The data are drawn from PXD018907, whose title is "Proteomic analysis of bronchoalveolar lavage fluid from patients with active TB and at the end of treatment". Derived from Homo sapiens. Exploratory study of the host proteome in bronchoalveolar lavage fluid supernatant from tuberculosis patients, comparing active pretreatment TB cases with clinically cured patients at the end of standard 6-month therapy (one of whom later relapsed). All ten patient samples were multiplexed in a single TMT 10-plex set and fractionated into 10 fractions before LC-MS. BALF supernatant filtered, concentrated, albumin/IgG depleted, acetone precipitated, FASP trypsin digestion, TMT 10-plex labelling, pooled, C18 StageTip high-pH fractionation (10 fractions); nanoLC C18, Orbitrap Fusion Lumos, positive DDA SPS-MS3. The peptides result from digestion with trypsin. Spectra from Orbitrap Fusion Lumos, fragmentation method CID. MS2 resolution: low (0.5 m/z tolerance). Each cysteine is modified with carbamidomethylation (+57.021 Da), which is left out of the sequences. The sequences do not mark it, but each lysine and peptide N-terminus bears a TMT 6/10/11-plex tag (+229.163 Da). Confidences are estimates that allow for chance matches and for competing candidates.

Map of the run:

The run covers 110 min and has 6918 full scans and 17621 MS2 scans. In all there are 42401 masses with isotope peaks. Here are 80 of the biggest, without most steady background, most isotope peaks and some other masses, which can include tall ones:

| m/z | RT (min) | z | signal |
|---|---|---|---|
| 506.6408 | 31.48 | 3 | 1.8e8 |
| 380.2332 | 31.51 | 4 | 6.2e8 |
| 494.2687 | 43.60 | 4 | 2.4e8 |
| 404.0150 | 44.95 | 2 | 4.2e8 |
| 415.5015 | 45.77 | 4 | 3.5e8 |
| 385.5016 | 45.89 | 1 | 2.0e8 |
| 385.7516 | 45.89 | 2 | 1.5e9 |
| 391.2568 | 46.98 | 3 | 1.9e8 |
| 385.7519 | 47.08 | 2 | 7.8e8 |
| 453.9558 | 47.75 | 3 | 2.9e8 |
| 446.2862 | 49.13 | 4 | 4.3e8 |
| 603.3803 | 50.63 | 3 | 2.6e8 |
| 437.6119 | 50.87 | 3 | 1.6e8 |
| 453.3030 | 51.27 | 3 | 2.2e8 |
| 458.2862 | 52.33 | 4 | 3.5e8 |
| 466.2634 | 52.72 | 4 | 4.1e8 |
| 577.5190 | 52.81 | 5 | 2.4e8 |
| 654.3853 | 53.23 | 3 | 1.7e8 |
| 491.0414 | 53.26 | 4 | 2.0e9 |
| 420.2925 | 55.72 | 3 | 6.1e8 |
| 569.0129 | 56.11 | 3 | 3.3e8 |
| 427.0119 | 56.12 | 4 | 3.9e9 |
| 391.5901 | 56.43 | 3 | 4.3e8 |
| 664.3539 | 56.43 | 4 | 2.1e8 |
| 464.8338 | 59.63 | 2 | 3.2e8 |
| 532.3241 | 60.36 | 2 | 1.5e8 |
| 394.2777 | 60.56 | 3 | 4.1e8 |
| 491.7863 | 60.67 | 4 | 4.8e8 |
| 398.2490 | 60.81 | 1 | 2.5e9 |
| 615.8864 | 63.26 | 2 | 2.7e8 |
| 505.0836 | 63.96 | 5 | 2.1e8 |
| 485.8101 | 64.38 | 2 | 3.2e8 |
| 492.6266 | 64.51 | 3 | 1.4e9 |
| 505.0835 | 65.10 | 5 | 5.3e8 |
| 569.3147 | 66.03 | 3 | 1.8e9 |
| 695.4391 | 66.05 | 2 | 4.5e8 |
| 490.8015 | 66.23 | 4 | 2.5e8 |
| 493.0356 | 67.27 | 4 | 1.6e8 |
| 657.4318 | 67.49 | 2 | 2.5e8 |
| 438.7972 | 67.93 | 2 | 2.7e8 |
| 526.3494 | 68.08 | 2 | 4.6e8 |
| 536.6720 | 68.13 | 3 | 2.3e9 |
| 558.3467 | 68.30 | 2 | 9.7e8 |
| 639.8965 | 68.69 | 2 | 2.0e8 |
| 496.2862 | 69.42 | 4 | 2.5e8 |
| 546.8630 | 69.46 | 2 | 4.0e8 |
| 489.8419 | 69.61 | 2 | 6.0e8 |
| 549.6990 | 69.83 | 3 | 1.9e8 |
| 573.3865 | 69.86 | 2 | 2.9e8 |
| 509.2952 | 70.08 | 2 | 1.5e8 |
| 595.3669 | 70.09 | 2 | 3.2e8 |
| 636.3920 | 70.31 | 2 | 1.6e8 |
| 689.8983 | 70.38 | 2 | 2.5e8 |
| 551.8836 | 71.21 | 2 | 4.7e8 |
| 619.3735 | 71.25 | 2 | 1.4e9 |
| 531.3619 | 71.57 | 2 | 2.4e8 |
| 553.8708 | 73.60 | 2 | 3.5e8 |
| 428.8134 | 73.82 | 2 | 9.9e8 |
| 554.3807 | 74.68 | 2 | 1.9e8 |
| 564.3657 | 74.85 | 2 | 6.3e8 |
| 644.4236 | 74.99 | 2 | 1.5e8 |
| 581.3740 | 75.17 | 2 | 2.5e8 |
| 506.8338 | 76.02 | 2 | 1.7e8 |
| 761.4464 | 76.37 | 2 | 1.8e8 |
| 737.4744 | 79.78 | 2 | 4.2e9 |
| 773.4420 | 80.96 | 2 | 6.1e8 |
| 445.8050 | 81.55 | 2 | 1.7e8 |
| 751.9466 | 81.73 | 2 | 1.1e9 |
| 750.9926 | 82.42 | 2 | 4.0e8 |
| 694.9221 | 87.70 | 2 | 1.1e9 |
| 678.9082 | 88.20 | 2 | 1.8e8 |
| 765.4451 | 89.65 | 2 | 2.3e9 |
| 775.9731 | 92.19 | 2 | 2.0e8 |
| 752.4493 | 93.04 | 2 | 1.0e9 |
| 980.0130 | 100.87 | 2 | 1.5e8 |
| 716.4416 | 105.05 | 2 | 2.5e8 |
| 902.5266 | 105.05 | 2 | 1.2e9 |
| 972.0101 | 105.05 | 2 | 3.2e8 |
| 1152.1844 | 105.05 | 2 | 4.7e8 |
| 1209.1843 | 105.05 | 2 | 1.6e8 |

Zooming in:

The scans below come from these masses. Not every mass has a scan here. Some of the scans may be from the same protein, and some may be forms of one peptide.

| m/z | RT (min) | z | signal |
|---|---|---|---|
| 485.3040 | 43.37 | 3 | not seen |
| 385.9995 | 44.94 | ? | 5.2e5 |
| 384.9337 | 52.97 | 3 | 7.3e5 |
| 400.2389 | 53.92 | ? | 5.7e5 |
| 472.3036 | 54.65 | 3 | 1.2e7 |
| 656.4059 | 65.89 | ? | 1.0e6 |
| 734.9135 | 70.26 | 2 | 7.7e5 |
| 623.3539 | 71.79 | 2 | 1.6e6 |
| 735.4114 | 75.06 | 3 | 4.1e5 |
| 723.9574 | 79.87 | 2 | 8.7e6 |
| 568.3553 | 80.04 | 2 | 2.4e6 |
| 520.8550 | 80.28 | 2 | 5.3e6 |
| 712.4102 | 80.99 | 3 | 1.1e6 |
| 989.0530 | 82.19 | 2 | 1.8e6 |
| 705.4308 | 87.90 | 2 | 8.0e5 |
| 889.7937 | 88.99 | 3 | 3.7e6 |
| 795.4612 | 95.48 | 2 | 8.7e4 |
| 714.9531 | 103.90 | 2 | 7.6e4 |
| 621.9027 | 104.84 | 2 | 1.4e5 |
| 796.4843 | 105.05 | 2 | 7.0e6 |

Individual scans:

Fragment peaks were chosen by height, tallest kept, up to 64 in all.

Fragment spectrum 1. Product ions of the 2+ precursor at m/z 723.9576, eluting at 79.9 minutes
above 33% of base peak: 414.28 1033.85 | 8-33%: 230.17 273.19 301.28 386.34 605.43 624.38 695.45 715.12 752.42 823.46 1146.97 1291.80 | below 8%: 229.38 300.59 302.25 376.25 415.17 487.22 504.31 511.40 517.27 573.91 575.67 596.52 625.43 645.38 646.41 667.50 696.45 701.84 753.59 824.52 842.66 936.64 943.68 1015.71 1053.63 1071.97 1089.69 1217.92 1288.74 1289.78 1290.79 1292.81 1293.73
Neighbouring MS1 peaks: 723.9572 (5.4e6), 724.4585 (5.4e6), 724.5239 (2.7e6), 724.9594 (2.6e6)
Assignments:
| m/z | ion |
|---|---|
| 376.25 | y(1) |
| 504.31 | y(2) |
| 605.43 | y(3) |
| 752.42 | y(4) |
| 823.46 | y(5) |
| 936.64 | y(6) |
| 1033.85 | y(7) |
| 517.27 | y(7) 2+ |
| 1146.97 | y(8) |
| 573.91 | y(8) 2+ |
| 301.28 | b(1) |
| 414.28 | b(2) |
| 511.40 | b(3) |
| 624.38 | b(4) |
| 695.45 | b(5) |
| 842.66 | b(6) |
| 943.68 | b(7) |
| 1053.63 | b(8)-H2O |
| 273.19 | a(1) |
| 386.34 | a(2) |
| 596.52 | a(4) |
| 715.12 | prec-H2O 2+ |
| 415.17 | b(2) iso1 |
| 625.43 | b(4) iso1 |
| 696.45 | b(5) iso1 |
| 753.59 | y(4) iso1 |
Ranked matches:
- ALPLAFTQK, probability 0.99
From: Immunoglobulin heavy constant alpha 1 (IGHA1, P01876) (or a close relative)

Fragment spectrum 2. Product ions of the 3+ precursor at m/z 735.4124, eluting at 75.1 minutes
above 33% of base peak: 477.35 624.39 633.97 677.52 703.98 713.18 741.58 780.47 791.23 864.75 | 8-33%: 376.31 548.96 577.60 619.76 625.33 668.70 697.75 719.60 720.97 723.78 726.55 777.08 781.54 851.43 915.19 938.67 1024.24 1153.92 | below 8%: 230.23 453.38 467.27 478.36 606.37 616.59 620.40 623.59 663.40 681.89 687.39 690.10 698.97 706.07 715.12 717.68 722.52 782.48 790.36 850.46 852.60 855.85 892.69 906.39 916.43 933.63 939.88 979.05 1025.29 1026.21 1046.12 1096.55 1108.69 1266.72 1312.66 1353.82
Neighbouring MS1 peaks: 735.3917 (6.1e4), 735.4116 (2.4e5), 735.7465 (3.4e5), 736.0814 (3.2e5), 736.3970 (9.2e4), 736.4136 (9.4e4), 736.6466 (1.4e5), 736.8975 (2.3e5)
Assignments:
| m/z | ion |
|---|---|
| 376.31 | y(1) |
| 477.35 | y(2) |
| 624.39 | y(3) |
| 780.47 | y(5) |
| 851.43 | y(6) |
| 938.67 | y(7) |
| 1108.69 | y(9) |
| 933.63 | b(6) |
| 467.27 | b(6) 2+ |
| 1096.55 | b(7) |
| 548.96 | b(7) 2+ |
| 577.60 | b(8) 2+ |
| 1266.72 | b(9) |
| 633.97 | b(9) 2+ |
| 1353.82 | b(10) |
| 677.52 | b(10) 2+ |
| 713.18 | b(11) 2+ |
| 741.58 | b(12) 2+ |
| 791.23 | b(13) 2+ |
| 864.75 | b(14) 2+ |
| 915.19 | b(15) 2+ |
| 606.37 | y(3)-H2O |
| 703.98 | b(11)-H2O 2+ |
| 668.70 | b(10)-H2O 2+ or b(10)-NH3 2+ |
| 478.36 | y(2) iso1 |
| 625.33 | y(3) iso1 |
| 781.54 | y(5) iso1 |
| 852.60 | y(6) iso1 |
Ranked matches:
- RANNTFYGLSAGVFTK, probability 0.99
From: Aldehyde dehydrogenase 1A1 (ALDH1A1, P00352)

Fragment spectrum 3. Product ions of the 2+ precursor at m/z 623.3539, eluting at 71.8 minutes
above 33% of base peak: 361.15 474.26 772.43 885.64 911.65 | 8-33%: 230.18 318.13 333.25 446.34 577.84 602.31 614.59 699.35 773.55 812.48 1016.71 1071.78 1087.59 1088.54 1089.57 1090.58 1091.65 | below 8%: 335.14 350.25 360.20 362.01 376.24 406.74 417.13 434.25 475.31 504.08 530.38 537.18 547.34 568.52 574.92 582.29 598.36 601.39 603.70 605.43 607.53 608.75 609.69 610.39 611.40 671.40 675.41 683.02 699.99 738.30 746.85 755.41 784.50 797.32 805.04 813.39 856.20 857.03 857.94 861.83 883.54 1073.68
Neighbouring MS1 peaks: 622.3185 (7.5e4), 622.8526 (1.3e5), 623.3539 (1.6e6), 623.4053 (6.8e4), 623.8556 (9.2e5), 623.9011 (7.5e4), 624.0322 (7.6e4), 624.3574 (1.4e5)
Assignments:
| m/z | ion |
|---|---|
| 335.14 | y(2) |
| 434.25 | y(3) |
| 547.34 | y(4) |
| 675.41 | y(5) |
| 772.43 | y(6) |
| 885.64 | y(7) |
| 361.15 | b(1) |
| 474.26 | b(2) |
| 699.35 | b(4) |
| 812.48 | b(5) |
| 911.65 | b(6) |
| 1071.78 | b(7) |
| 318.13 | y(2)-NH3 |
| 417.13 | y(3)-NH3 |
| 755.41 | y(6)-NH3 |
| 333.25 | a(1) |
| 446.34 | a(2) |
| 671.40 | a(4) |
| 784.50 | a(5) |
| 883.54 | a(6) |
| 614.59 | prec-H2O 2+ |
| 362.01 | b(1) iso1 |
| 475.31 | b(2) iso1 |
| 773.55 | y(6) iso1 |
| 813.39 | b(5) iso1 |
Ranked matches:
- MLPQLVCR, probability 0.99
From: Pulmonary surfactant-associated protein B (SFTPB, P07988)

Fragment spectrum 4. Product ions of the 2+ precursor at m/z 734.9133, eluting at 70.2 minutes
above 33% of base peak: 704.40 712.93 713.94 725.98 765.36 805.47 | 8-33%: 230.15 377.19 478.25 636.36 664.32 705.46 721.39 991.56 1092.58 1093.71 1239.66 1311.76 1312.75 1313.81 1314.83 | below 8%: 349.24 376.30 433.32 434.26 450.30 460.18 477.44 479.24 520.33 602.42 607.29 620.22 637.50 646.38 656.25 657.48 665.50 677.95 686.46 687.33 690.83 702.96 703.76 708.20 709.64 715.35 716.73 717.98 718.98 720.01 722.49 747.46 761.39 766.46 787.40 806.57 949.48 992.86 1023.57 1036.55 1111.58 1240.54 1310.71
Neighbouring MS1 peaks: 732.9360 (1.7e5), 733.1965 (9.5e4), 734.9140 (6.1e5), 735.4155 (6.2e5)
Assignments:
| m/z | ion |
|---|---|
| 376.30 | y(1) |
| 433.32 | y(2) |
| 520.33 | y(3) |
| 607.29 | y(4) |
| 704.40 | y(5) |
| 805.47 | y(6) |
| 991.56 | y(7) |
| 1092.58 | y(8) |
| 377.19 | b(1) |
| 478.25 | b(2) |
| 664.32 | b(3) |
| 765.36 | b(4) |
| 949.48 | b(6) |
| 1036.55 | b(7) |
| 686.46 | y(5)-H2O |
| 787.40 | y(6)-H2O |
| 460.18 | b(2)-H2O |
| 646.38 | b(3)-H2O |
| 747.46 | b(4)-H2O |
| 349.24 | a(1) |
| 450.30 | a(2) |
| 636.36 | a(3) |
| 725.98 | prec-H2O 2+ |
| 479.24 | b(2) iso1 |
| 665.50 | b(3) iso1 |
| 705.46 | y(5) iso1 |
| 766.46 | b(4) iso1 |
| 806.57 | y(6) iso1 |
| 1093.71 | y(8) iso1 |
Ranked matches:
- FTWTPSSGK, probability 0.99
From: Immunoglobulin heavy constant alpha 1 (IGHA1, P01876) (or a close relative)

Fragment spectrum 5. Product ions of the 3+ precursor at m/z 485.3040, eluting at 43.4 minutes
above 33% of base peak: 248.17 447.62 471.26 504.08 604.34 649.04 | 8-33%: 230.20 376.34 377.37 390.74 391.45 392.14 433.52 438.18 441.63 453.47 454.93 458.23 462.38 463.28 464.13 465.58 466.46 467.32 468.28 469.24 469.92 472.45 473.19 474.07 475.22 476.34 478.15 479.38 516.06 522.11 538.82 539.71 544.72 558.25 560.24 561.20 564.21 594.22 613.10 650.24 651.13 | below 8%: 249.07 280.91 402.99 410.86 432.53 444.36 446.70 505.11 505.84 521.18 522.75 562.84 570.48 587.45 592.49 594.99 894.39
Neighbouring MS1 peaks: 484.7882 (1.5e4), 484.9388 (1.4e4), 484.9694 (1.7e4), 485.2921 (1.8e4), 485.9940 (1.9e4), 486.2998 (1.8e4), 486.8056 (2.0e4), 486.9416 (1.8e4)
Assignments:
| m/z | ion |
|---|---|
| 376.34 | y(1) |
| 390.74 | y(5) 2+ |
| 473.19 | b(2) |
| 504.08 | b(7) 2+ |
| 447.62 | y(6) 2+ or b(6) 2+ |
| 560.24 | y(3) or b(3) |
Ranked matches:
- RSSLYGIAK selected as M+1, probability 0.55
From: DENN domain-containing protein 4C (DENND4C, Q5VZ89), if the peptide is right

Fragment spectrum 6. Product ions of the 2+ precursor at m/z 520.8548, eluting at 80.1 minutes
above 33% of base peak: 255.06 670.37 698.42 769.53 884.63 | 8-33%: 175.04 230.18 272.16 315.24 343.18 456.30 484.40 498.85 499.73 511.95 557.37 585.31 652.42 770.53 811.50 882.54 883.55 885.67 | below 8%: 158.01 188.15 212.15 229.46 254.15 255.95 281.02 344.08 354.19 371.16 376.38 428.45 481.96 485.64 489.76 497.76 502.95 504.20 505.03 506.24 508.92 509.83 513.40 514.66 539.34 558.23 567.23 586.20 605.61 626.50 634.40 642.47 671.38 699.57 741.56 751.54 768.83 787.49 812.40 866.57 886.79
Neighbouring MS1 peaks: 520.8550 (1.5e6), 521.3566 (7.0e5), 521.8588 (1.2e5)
Assignments:
| m/z | ion |
|---|---|
| 175.04 | y(1) |
| 272.16 | y(2) |
| 371.16 | y(3) |
| 484.40 | y(4) |
| 585.31 | y(5) |
| 698.42 | y(6) |
| 343.18 | b(1) |
| 456.30 | b(2) |
| 557.37 | b(3) |
| 670.37 | b(4) |
| 769.53 | b(5) |
| 866.57 | b(6) |
| 158.01 | y(1)-NH3 |
| 255.06 | y(2)-NH3 |
| 539.34 | b(3)-H2O |
| 652.42 | b(4)-H2O |
| 751.54 | b(5)-H2O |
| 315.24 | a(1) |
| 428.45 | a(2) |
| 642.47 | a(4) |
| 741.56 | a(5) |
| 511.95 | prec-H2O 2+ |
| 558.23 | b(3) iso1 |
| 586.20 | y(5) iso1 |
| 671.38 | b(4) iso1 |
| 699.57 | y(6) iso1 |
| 770.53 | b(5) iso1 |
Ranked matches:
- LLTLVPR, probability 0.99
From: Pulmonary surfactant-associated protein B (SFTPB, P07988)

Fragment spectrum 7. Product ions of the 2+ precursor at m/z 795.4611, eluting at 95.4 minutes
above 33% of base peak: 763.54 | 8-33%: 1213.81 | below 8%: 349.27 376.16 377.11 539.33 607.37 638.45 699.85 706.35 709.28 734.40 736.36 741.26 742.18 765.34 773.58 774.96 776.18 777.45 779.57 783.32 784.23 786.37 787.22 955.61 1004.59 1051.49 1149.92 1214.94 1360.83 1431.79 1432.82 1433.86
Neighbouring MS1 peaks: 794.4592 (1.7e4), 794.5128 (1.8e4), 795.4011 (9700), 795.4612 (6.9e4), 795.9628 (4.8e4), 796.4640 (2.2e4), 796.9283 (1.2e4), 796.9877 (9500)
Assignments:
| m/z | ion |
|---|---|
| 376.16 | y(1) |
| 539.33 | y(2) |
| 1213.81 | y(8) |
| 607.37 | y(8) 2+ |
| 377.11 | b(1) |
| 786.37 | prec-H2O 2+ |
| 1214.94 | y(8) iso1 |
Ranked matches:
- FPLFM[+15.9949]AVYK, probability 0.99
From: Glycerol-3-phosphate dehydrogenase [NAD(+)], cytoplasmic (GPD1, P21695)

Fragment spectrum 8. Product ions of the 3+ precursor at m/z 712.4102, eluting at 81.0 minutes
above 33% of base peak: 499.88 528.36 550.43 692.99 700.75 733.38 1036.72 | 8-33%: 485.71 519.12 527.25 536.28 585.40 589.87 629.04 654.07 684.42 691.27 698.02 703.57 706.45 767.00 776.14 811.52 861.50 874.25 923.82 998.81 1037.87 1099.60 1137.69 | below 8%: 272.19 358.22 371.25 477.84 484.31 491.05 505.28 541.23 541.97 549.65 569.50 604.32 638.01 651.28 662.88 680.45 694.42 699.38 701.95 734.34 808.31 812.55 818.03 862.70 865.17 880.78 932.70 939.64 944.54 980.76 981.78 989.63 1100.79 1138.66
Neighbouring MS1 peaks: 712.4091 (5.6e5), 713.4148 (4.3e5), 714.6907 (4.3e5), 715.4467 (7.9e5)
Relative to scan 6, the neutral mass is about 1094.51 Da heavier. The peaks in common include scan 6's y(2), y(3), y(4) and y(5).
Assignments:
| m/z | ion |
|---|---|
| 272.19 | y(2) |
| 371.25 | y(3) |
| 484.31 | y(4) |
| 585.40 | y(5) |
| 811.52 | y(7) |
| 939.64 | y(8) |
| 1036.72 | y(9) |
| 519.12 | y(9) 2+ |
| 1137.69 | y(10) |
| 569.50 | y(10) 2+ |
| 638.01 | y(11) 2+ |
| 358.22 | b(1) |
| 505.28 | b(2) |
| 604.32 | b(3) |
| 733.38 | b(4) |
| 861.50 | b(5) |
| 499.88 | b(6) 2+ |
| 1099.60 | b(7) |
| 550.43 | b(7) 2+ |
| 662.88 | b(9) 2+ |
| 776.14 | b(11) 2+ |
| 932.70 | b(14) 2+ |
| 680.45 | y(6)-H2O |
| 629.04 | y(11)-H2O 2+ |
| 692.99 | y(12)-H2O 2+ |
| 589.87 | b(8)-H2O 2+ |
| 654.07 | b(9)-H2O 2+ |
| 874.25 | b(13)-H2O 2+ |
| 923.82 | b(14)-H2O 2+ |
| 706.45 | prec-H2O 3+ |
| 734.34 | b(4) iso1 |
| 812.55 | y(7) iso1 |
| 1037.87 | y(9) iso1 |
| 1100.79 | b(7) iso1 |
| 1138.66 | y(10) iso1 |
Ranked matches:
- QFVEQHTPQLLTLVPR, probability 0.99
From: Pulmonary surfactant-associated protein B (SFTPB, P07988)

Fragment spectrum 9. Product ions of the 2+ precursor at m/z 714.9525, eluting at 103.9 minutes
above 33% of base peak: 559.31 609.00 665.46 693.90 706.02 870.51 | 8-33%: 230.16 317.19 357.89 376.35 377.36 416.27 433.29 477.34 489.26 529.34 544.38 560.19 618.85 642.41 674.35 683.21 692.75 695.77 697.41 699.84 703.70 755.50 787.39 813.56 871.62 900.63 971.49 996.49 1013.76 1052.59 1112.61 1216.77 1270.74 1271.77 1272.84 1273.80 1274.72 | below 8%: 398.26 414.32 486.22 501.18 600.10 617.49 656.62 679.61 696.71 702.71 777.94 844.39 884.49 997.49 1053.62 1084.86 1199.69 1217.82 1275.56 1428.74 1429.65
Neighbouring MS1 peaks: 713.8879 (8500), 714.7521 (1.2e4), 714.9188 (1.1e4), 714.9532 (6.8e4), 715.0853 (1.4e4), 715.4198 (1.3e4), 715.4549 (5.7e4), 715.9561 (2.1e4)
Assignments:
| m/z | ion |
|---|---|
| 559.31 | y(5) |
| 674.35 | y(6) |
| 787.39 | y(7) |
| 900.63 | y(8) |
| 1013.76 | y(9) |
| 1112.61 | y(10) |
| 317.19 | b(1) |
| 416.27 | b(2) |
| 529.34 | b(3) |
| 642.41 | b(4) |
| 755.50 | b(5) |
| 870.51 | b(6) |
| 971.49 | b(7) |
| 1084.86 | b(8) |
| 398.26 | b(2)-H2O |
| 706.02 | prec-H2O 2+ |
| 560.19 | y(5) iso1 |
| 871.62 | b(6) iso1 |
Ranked matches:
- SVILLDTLLGR, probability 0.99
From: Pulmonary surfactant-associated protein B (SFTPB, P07988)

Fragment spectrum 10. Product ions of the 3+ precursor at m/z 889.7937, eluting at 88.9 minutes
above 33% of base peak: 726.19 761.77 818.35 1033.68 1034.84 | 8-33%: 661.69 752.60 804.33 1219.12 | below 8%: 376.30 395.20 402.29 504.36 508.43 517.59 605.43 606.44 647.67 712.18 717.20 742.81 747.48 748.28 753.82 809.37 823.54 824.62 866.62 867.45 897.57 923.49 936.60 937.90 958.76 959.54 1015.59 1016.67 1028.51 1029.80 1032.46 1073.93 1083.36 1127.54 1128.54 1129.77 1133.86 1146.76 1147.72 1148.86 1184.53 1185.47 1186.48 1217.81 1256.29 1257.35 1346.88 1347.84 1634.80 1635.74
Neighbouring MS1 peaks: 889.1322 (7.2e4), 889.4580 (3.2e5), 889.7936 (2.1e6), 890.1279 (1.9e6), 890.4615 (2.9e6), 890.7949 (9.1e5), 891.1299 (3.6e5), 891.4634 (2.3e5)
Against scan 1, this peptide measures about 1220.46 Da heavier. Shared peaks include scan 1's y(1), y(2), y(3), y(5), y(6), y(7), y(7) 2+ and y(8). Moved by the same mass: that scan's b(2) to 1634.80 (b(13) here).
Assignments:
| m/z | ion |
|---|---|
| 376.30 | y(1) |
| 504.36 | y(2) |
| 605.43 | y(3) |
| 823.54 | y(5) |
| 936.60 | y(6) |
| 1033.68 | y(7) |
| 517.59 | y(7) 2+ |
| 1146.76 | y(8) |
| 1217.81 | y(9) |
| 1346.88 | y(10) |
| 402.29 | b(2) |
| 1028.51 | b(7) |
| 1127.54 | b(8) |
| 1184.53 | b(9) |
| 661.69 | b(10) 2+ |
| 726.19 | b(11) 2+ |
| 761.77 | b(12) 2+ |
| 1634.80 | b(13) |
| 818.35 | b(13) 2+ |
| 958.76 | b(16) 2+ |
| 752.60 | y(4) or b(12)-H2O 2+ |
| 606.44 | y(3) iso1 |
| 824.62 | y(5) iso1 |
| 1128.54 | b(8) iso1 |
| 1185.47 | b(9) iso1 |
| 1347.84 | y(10) iso1 |
Ranked matches:
- GDTFSCMVGHEALPLAFTQK, probability 0.99
From: Immunoglobulin heavy constant alpha 1 (IGHA1, P01876)

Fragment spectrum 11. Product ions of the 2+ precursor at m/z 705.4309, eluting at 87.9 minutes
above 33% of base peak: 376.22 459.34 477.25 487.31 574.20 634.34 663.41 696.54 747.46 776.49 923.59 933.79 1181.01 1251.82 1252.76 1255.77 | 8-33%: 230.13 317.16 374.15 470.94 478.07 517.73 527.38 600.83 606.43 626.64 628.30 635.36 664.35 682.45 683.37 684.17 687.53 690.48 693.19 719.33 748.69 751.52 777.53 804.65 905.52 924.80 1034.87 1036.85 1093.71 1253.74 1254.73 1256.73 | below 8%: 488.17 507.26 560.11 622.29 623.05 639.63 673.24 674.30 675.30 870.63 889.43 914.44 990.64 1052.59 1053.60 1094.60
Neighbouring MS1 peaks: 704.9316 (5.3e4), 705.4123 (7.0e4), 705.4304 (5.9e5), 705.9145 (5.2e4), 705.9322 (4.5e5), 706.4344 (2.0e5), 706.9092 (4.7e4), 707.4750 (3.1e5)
Assignments:
| m/z | ion |
|---|---|
| 376.22 | y(1) |
| 477.25 | y(2) |
| 663.41 | y(3) |
| 776.49 | y(4) |
| 923.59 | y(5) |
| 1093.71 | y(7) |
| 317.16 | b(1) |
| 374.15 | b(2) |
| 487.31 | b(3) |
| 634.34 | b(4) |
| 747.46 | b(5) |
| 459.34 | a(3) |
| 905.52 | y(5)-H2O or a(6) |
| 696.54 | prec-H2O 2+ |
| 478.07 | y(2) iso1 |
| 488.17 | b(3) iso1 |
| 635.36 | b(4) iso1 |
| 664.35 | y(3) iso1 |
| 777.53 | y(4) iso1 |
| 1094.60 | y(7) iso1 |
Ranked matches:
- SGIFLWTK, probability 0.99
From: DENN domain-containing protein 4C (DENND4C, Q5VZ89)

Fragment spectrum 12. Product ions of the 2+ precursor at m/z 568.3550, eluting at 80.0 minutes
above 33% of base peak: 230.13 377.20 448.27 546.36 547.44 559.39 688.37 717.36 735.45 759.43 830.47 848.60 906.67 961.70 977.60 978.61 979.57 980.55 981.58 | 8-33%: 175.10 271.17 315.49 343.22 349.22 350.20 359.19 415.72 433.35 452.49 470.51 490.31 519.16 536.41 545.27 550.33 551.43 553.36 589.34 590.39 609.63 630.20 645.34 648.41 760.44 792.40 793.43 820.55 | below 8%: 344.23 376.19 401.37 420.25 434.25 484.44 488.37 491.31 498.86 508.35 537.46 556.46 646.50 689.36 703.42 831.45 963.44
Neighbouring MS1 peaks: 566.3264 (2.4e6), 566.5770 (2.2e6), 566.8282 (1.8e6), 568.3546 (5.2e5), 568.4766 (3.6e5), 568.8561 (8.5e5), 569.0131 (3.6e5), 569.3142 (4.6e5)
Assignments:
| m/z | ion |
|---|---|
| 175.10 | y(1) |
| 401.37 | y(3) |
| 488.37 | y(4) |
| 589.34 | y(5) |
| 688.37 | y(6) |
| 759.43 | y(7) |
| 377.20 | b(1) |
| 448.27 | b(2) |
| 547.44 | b(3) |
| 648.41 | b(4) |
| 735.45 | b(5) |
| 848.60 | b(6) |
| 961.70 | b(7) |
| 271.17 | y(2)-NH3 |
| 717.36 | b(5)-H2O |
| 830.47 | b(6)-H2O |
| 349.22 | a(1) |
| 420.25 | a(2) |
| 820.55 | a(6) |
| 559.39 | prec-H2O 2+ |
| 590.39 | y(5) iso1 |
| 689.36 | y(6) iso1 |
| 760.44 | y(7) iso1 |
| 831.45 | b(6)-H2O iso1 |
Ranked matches:
- FAVTSILR, probability 0.99
From: Immunoglobulin heavy constant alpha 1 (IGHA1, P01876)

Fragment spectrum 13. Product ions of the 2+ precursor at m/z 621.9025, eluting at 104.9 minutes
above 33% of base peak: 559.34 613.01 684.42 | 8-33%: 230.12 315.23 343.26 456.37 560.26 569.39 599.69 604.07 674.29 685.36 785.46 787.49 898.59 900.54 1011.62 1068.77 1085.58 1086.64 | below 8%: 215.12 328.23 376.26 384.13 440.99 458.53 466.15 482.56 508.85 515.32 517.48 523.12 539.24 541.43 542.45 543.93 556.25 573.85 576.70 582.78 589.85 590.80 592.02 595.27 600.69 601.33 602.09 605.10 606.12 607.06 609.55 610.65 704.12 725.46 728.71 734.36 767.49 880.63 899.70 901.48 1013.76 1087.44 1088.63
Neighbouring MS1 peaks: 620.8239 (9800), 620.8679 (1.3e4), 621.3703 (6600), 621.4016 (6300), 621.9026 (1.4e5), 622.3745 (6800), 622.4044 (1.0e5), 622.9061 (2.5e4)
Compared with scan 9, the neutral mass is about 186.10 Da lighter. Recurring here: that scan's y(5), y(6), y(7) and y(8). Moved by the same mass: scan 9's b(3) to 343.26 (b(1) here), b(4) to 456.37 (b(2) here), b(5) to 569.39 (b(3) here), b(6) to 684.42 (b(4) here), b(7) to 785.46 (b(5) here).
Assignments:
| m/z | ion |
|---|---|
| 230.12 | y(4) 2+ |
| 559.34 | y(5) |
| 674.29 | y(6) |
| 787.49 | y(7) |
| 900.54 | y(8) |
| 343.26 | b(1) |
| 456.37 | b(2) |
| 569.39 | b(3) |
| 684.42 | b(4) |
| 785.46 | b(5) |
| 898.59 | b(6) |
| 1011.62 | b(7) |
| 1068.77 | b(8) |
| 215.12 | y(2)-NH3 |
| 328.23 | y(3)-NH3 |
| 767.49 | b(5)-H2O |
| 880.63 | b(6)-H2O |
| 315.23 | a(1) |
| 613.01 | prec-H2O 2+ |
| 560.26 | y(5) iso1 |
| 685.36 | b(4) iso1 |
| 899.70 | b(6) iso1 |
| 901.48 | y(8) iso1 |
Ranked matches:
- ILLDTLLGR, probability 0.99
From: Pulmonary surfactant-associated protein B (SFTPB, P07988)

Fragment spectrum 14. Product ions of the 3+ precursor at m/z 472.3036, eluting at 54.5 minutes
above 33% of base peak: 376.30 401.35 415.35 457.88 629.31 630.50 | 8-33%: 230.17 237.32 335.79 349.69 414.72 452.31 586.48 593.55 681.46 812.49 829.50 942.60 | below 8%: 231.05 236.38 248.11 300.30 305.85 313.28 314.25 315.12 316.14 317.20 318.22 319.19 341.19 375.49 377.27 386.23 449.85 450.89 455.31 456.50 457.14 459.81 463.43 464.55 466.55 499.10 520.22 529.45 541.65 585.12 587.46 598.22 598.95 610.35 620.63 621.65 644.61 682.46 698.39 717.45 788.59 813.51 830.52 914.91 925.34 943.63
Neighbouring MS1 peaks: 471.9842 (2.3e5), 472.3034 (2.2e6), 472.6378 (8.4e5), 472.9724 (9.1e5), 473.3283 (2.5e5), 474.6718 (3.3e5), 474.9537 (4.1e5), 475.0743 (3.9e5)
Assignments:
| m/z | ion |
|---|---|
| 376.30 | y(1) |
| 237.32 | y(2) 2+ |
| 586.48 | y(3) |
| 717.45 | y(4) |
| 788.59 | y(5) |
| 698.39 | b(4) |
| 349.69 | b(4) 2+ |
| 829.50 | b(5) |
| 415.35 | b(5) 2+ |
| 942.60 | b(6) |
| 455.31 | y(2)-H2O |
| 681.46 | b(4)-NH3 |
| 812.49 | b(5)-NH3 |
| 377.27 | y(1) iso1 |
| 587.46 | y(3) iso1 |
| 682.46 | b(4)-NH3 iso1 |
| 813.51 | b(5)-NH3 iso1 |
| 830.52 | b(5) iso1 |
| 943.63 | b(6) iso1 |
Ranked matches:
- RIQAMIPK, probability 0.99
From: Pulmonary surfactant-associated protein B (SFTPB, P07988)

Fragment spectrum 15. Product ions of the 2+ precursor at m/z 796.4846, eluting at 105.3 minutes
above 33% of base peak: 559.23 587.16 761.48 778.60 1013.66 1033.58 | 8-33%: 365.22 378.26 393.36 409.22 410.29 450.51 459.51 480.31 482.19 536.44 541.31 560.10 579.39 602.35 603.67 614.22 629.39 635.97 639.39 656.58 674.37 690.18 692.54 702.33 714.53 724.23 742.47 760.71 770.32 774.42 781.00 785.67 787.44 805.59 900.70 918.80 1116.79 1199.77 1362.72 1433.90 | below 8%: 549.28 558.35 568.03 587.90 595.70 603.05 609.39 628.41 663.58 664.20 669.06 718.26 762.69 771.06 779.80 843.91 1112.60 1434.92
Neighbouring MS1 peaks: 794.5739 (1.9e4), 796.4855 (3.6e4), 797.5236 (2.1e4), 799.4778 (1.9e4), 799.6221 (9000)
Against scan 9, the neutral mass is about 163.06 Da heavier. Shared peaks include that scan's y(5), y(9) and y(10). Moved by the same mass: that scan's b(1) to 480.31 (b(2) here), b(2) to 579.39 (b(3) here), b(3) to 692.54 (b(4) here), b(4) to 805.59 (b(5) here), b(5) to 918.80 (b(6) here).
Assignments:
| m/z | ion |
|---|---|
| 559.23 | y(5) |
| 1013.66 | y(9) |
| 1112.60 | y(10) |
| 1199.77 | y(11) |
| 393.36 | b(1) |
| 480.31 | b(2) |
| 579.39 | b(3) |
| 692.54 | b(4) |
| 805.59 | b(5) |
| 918.80 | b(6) |
| 1033.58 | b(7) |
| 541.31 | y(5)-H2O |
| 1116.79 | b(8)-H2O |
| 365.22 | a(1) |
| 674.37 | y(6) or b(4)-H2O |
| 900.70 | y(8) or b(6)-H2O |
| 560.10 | y(5) iso1 |
Ranked matches:
- YSVILLDTLLGR, probability 0.99
From: Pulmonary surfactant-associated protein B (SFTPB, P07988)

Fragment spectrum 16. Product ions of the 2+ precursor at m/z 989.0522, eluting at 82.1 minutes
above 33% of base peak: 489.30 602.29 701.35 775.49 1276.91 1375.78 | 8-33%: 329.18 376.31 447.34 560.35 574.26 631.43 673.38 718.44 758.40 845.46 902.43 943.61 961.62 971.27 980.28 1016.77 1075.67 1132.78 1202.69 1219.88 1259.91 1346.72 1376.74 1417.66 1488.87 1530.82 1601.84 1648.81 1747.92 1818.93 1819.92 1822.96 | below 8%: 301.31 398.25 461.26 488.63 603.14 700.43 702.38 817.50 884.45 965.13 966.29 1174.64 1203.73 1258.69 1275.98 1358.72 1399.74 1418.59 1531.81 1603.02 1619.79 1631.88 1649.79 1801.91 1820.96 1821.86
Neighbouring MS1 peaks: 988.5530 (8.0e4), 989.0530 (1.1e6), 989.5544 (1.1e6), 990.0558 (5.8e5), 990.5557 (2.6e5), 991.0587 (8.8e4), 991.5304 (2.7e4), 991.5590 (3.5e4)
Assignments:
| m/z | ion |
|---|---|
| 376.31 | y(1) |
| 447.34 | y(2) |
| 560.35 | y(3) |
| 631.43 | y(4) |
| 718.44 | y(5) |
| 775.49 | y(6) |
| 961.62 | y(7) |
| 1075.67 | y(8) |
| 1132.78 | y(9) |
| 1219.88 | y(10) |
| 1276.91 | y(11) |
| 1375.78 | y(12) |
| 1488.87 | y(13) |
| 1648.81 | y(14) |
| 329.18 | b(1) |
| 489.30 | b(2) |
| 602.29 | b(3) |
| 701.35 | b(4) |
| 758.40 | b(5) |
| 845.46 | b(6) |
| 902.43 | b(7) |
| 1016.77 | b(8) |
| 1202.69 | b(9) |
| 1346.72 | b(11) |
| 1417.66 | b(12) |
| 1530.82 | b(13) |
| 1601.84 | b(14) |
| 700.43 | y(5)-H2O |
| 943.61 | y(7)-H2O |
| 1258.69 | y(11)-H2O |
| 1358.72 | y(12)-NH3 |
| 1631.88 | y(14)-NH3 |
| 884.45 | b(7)-H2O |
| 1399.74 | b(12)-H2O |
| 301.31 | a(1) |
| 461.26 | a(2) |
| 574.26 | a(3) |
| 673.38 | a(4) |
| 817.50 | a(6) |
| 1174.64 | a(9) |
| 980.28 | prec-H2O 2+ |
| 603.14 | b(3) iso1 |
| 702.38 | b(4) iso1 |
| 1203.73 | b(9) iso1 |
| 1376.74 | y(12) iso1 |
| 1418.59 | b(12) iso1 |
| 1531.81 | b(13) iso1 |
| 1603.02 | b(14) iso1 |
| 1649.79 | y(14) iso1 |
Ranked matches:
- VCIVGSGNWGSAIAK, probability 0.99
From: Glycerol-3-phosphate dehydrogenase [NAD(+)], cytoplasmic (GPD1, P21695)

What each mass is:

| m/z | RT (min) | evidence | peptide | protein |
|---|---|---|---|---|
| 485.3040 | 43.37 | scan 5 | RSSLYGIAK selected as M+1 (uncertain) | DENND4C, if the peptide is right |
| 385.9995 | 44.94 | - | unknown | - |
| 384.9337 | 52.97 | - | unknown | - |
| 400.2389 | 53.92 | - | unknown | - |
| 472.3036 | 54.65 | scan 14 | RIQAMIPK | SFTPB |
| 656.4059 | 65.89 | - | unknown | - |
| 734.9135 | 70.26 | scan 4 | FTWTPSSGK | IGHA1 (or a close relative) |
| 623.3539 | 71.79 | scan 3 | MLPQLVCR | SFTPB |
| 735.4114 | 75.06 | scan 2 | RANNTFYGLSAGVFTK | ALDH1A1 |
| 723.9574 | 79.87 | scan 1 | ALPLAFTQK | IGHA1 (or a close relative) |
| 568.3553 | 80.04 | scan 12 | FAVTSILR | IGHA1 |
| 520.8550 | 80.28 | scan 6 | LLTLVPR | SFTPB |
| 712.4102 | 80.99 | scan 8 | QFVEQHTPQLLTLVPR | SFTPB |
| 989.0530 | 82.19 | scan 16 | VCIVGSGNWGSAIAK | GPD1 |
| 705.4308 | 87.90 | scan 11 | SGIFLWTK | DENND4C |
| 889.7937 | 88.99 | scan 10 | GDTFSCMVGHEALPLAFTQK | IGHA1 |
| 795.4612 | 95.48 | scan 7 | FPLFM[+15.9949]AVYK | GPD1 |
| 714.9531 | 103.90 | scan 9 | SVILLDTLLGR | SFTPB |
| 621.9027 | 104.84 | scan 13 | ILLDTLLGR | SFTPB |
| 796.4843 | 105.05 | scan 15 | YSVILLDTLLGR | SFTPB |

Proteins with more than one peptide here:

- Scans 1, 4, 10 and 12: 4 peptides of Immunoglobulin heavy constant alpha 1 (IGHA1, P01876). These scans cover residues 160-168, 292-299 and 308-327 of its 398 residues. 2 of the peptides could also come from a close relative.
- Scans 3, 6, 8, 9, 13, 14 and 15: 7 peptides of Pulmonary surfactant-associated protein B (SFTPB, P07988). These scans cover residues 217-224, 253-272 and 337-352 of its 381 residues.
- Scans 7 and 16: 2 peptides of Glycerol-3-phosphate dehydrogenase [NAD(+)], cytoplasmic (GPD1, P21695). These scans cover residues 6-20 and 319-327 of its 349 residues.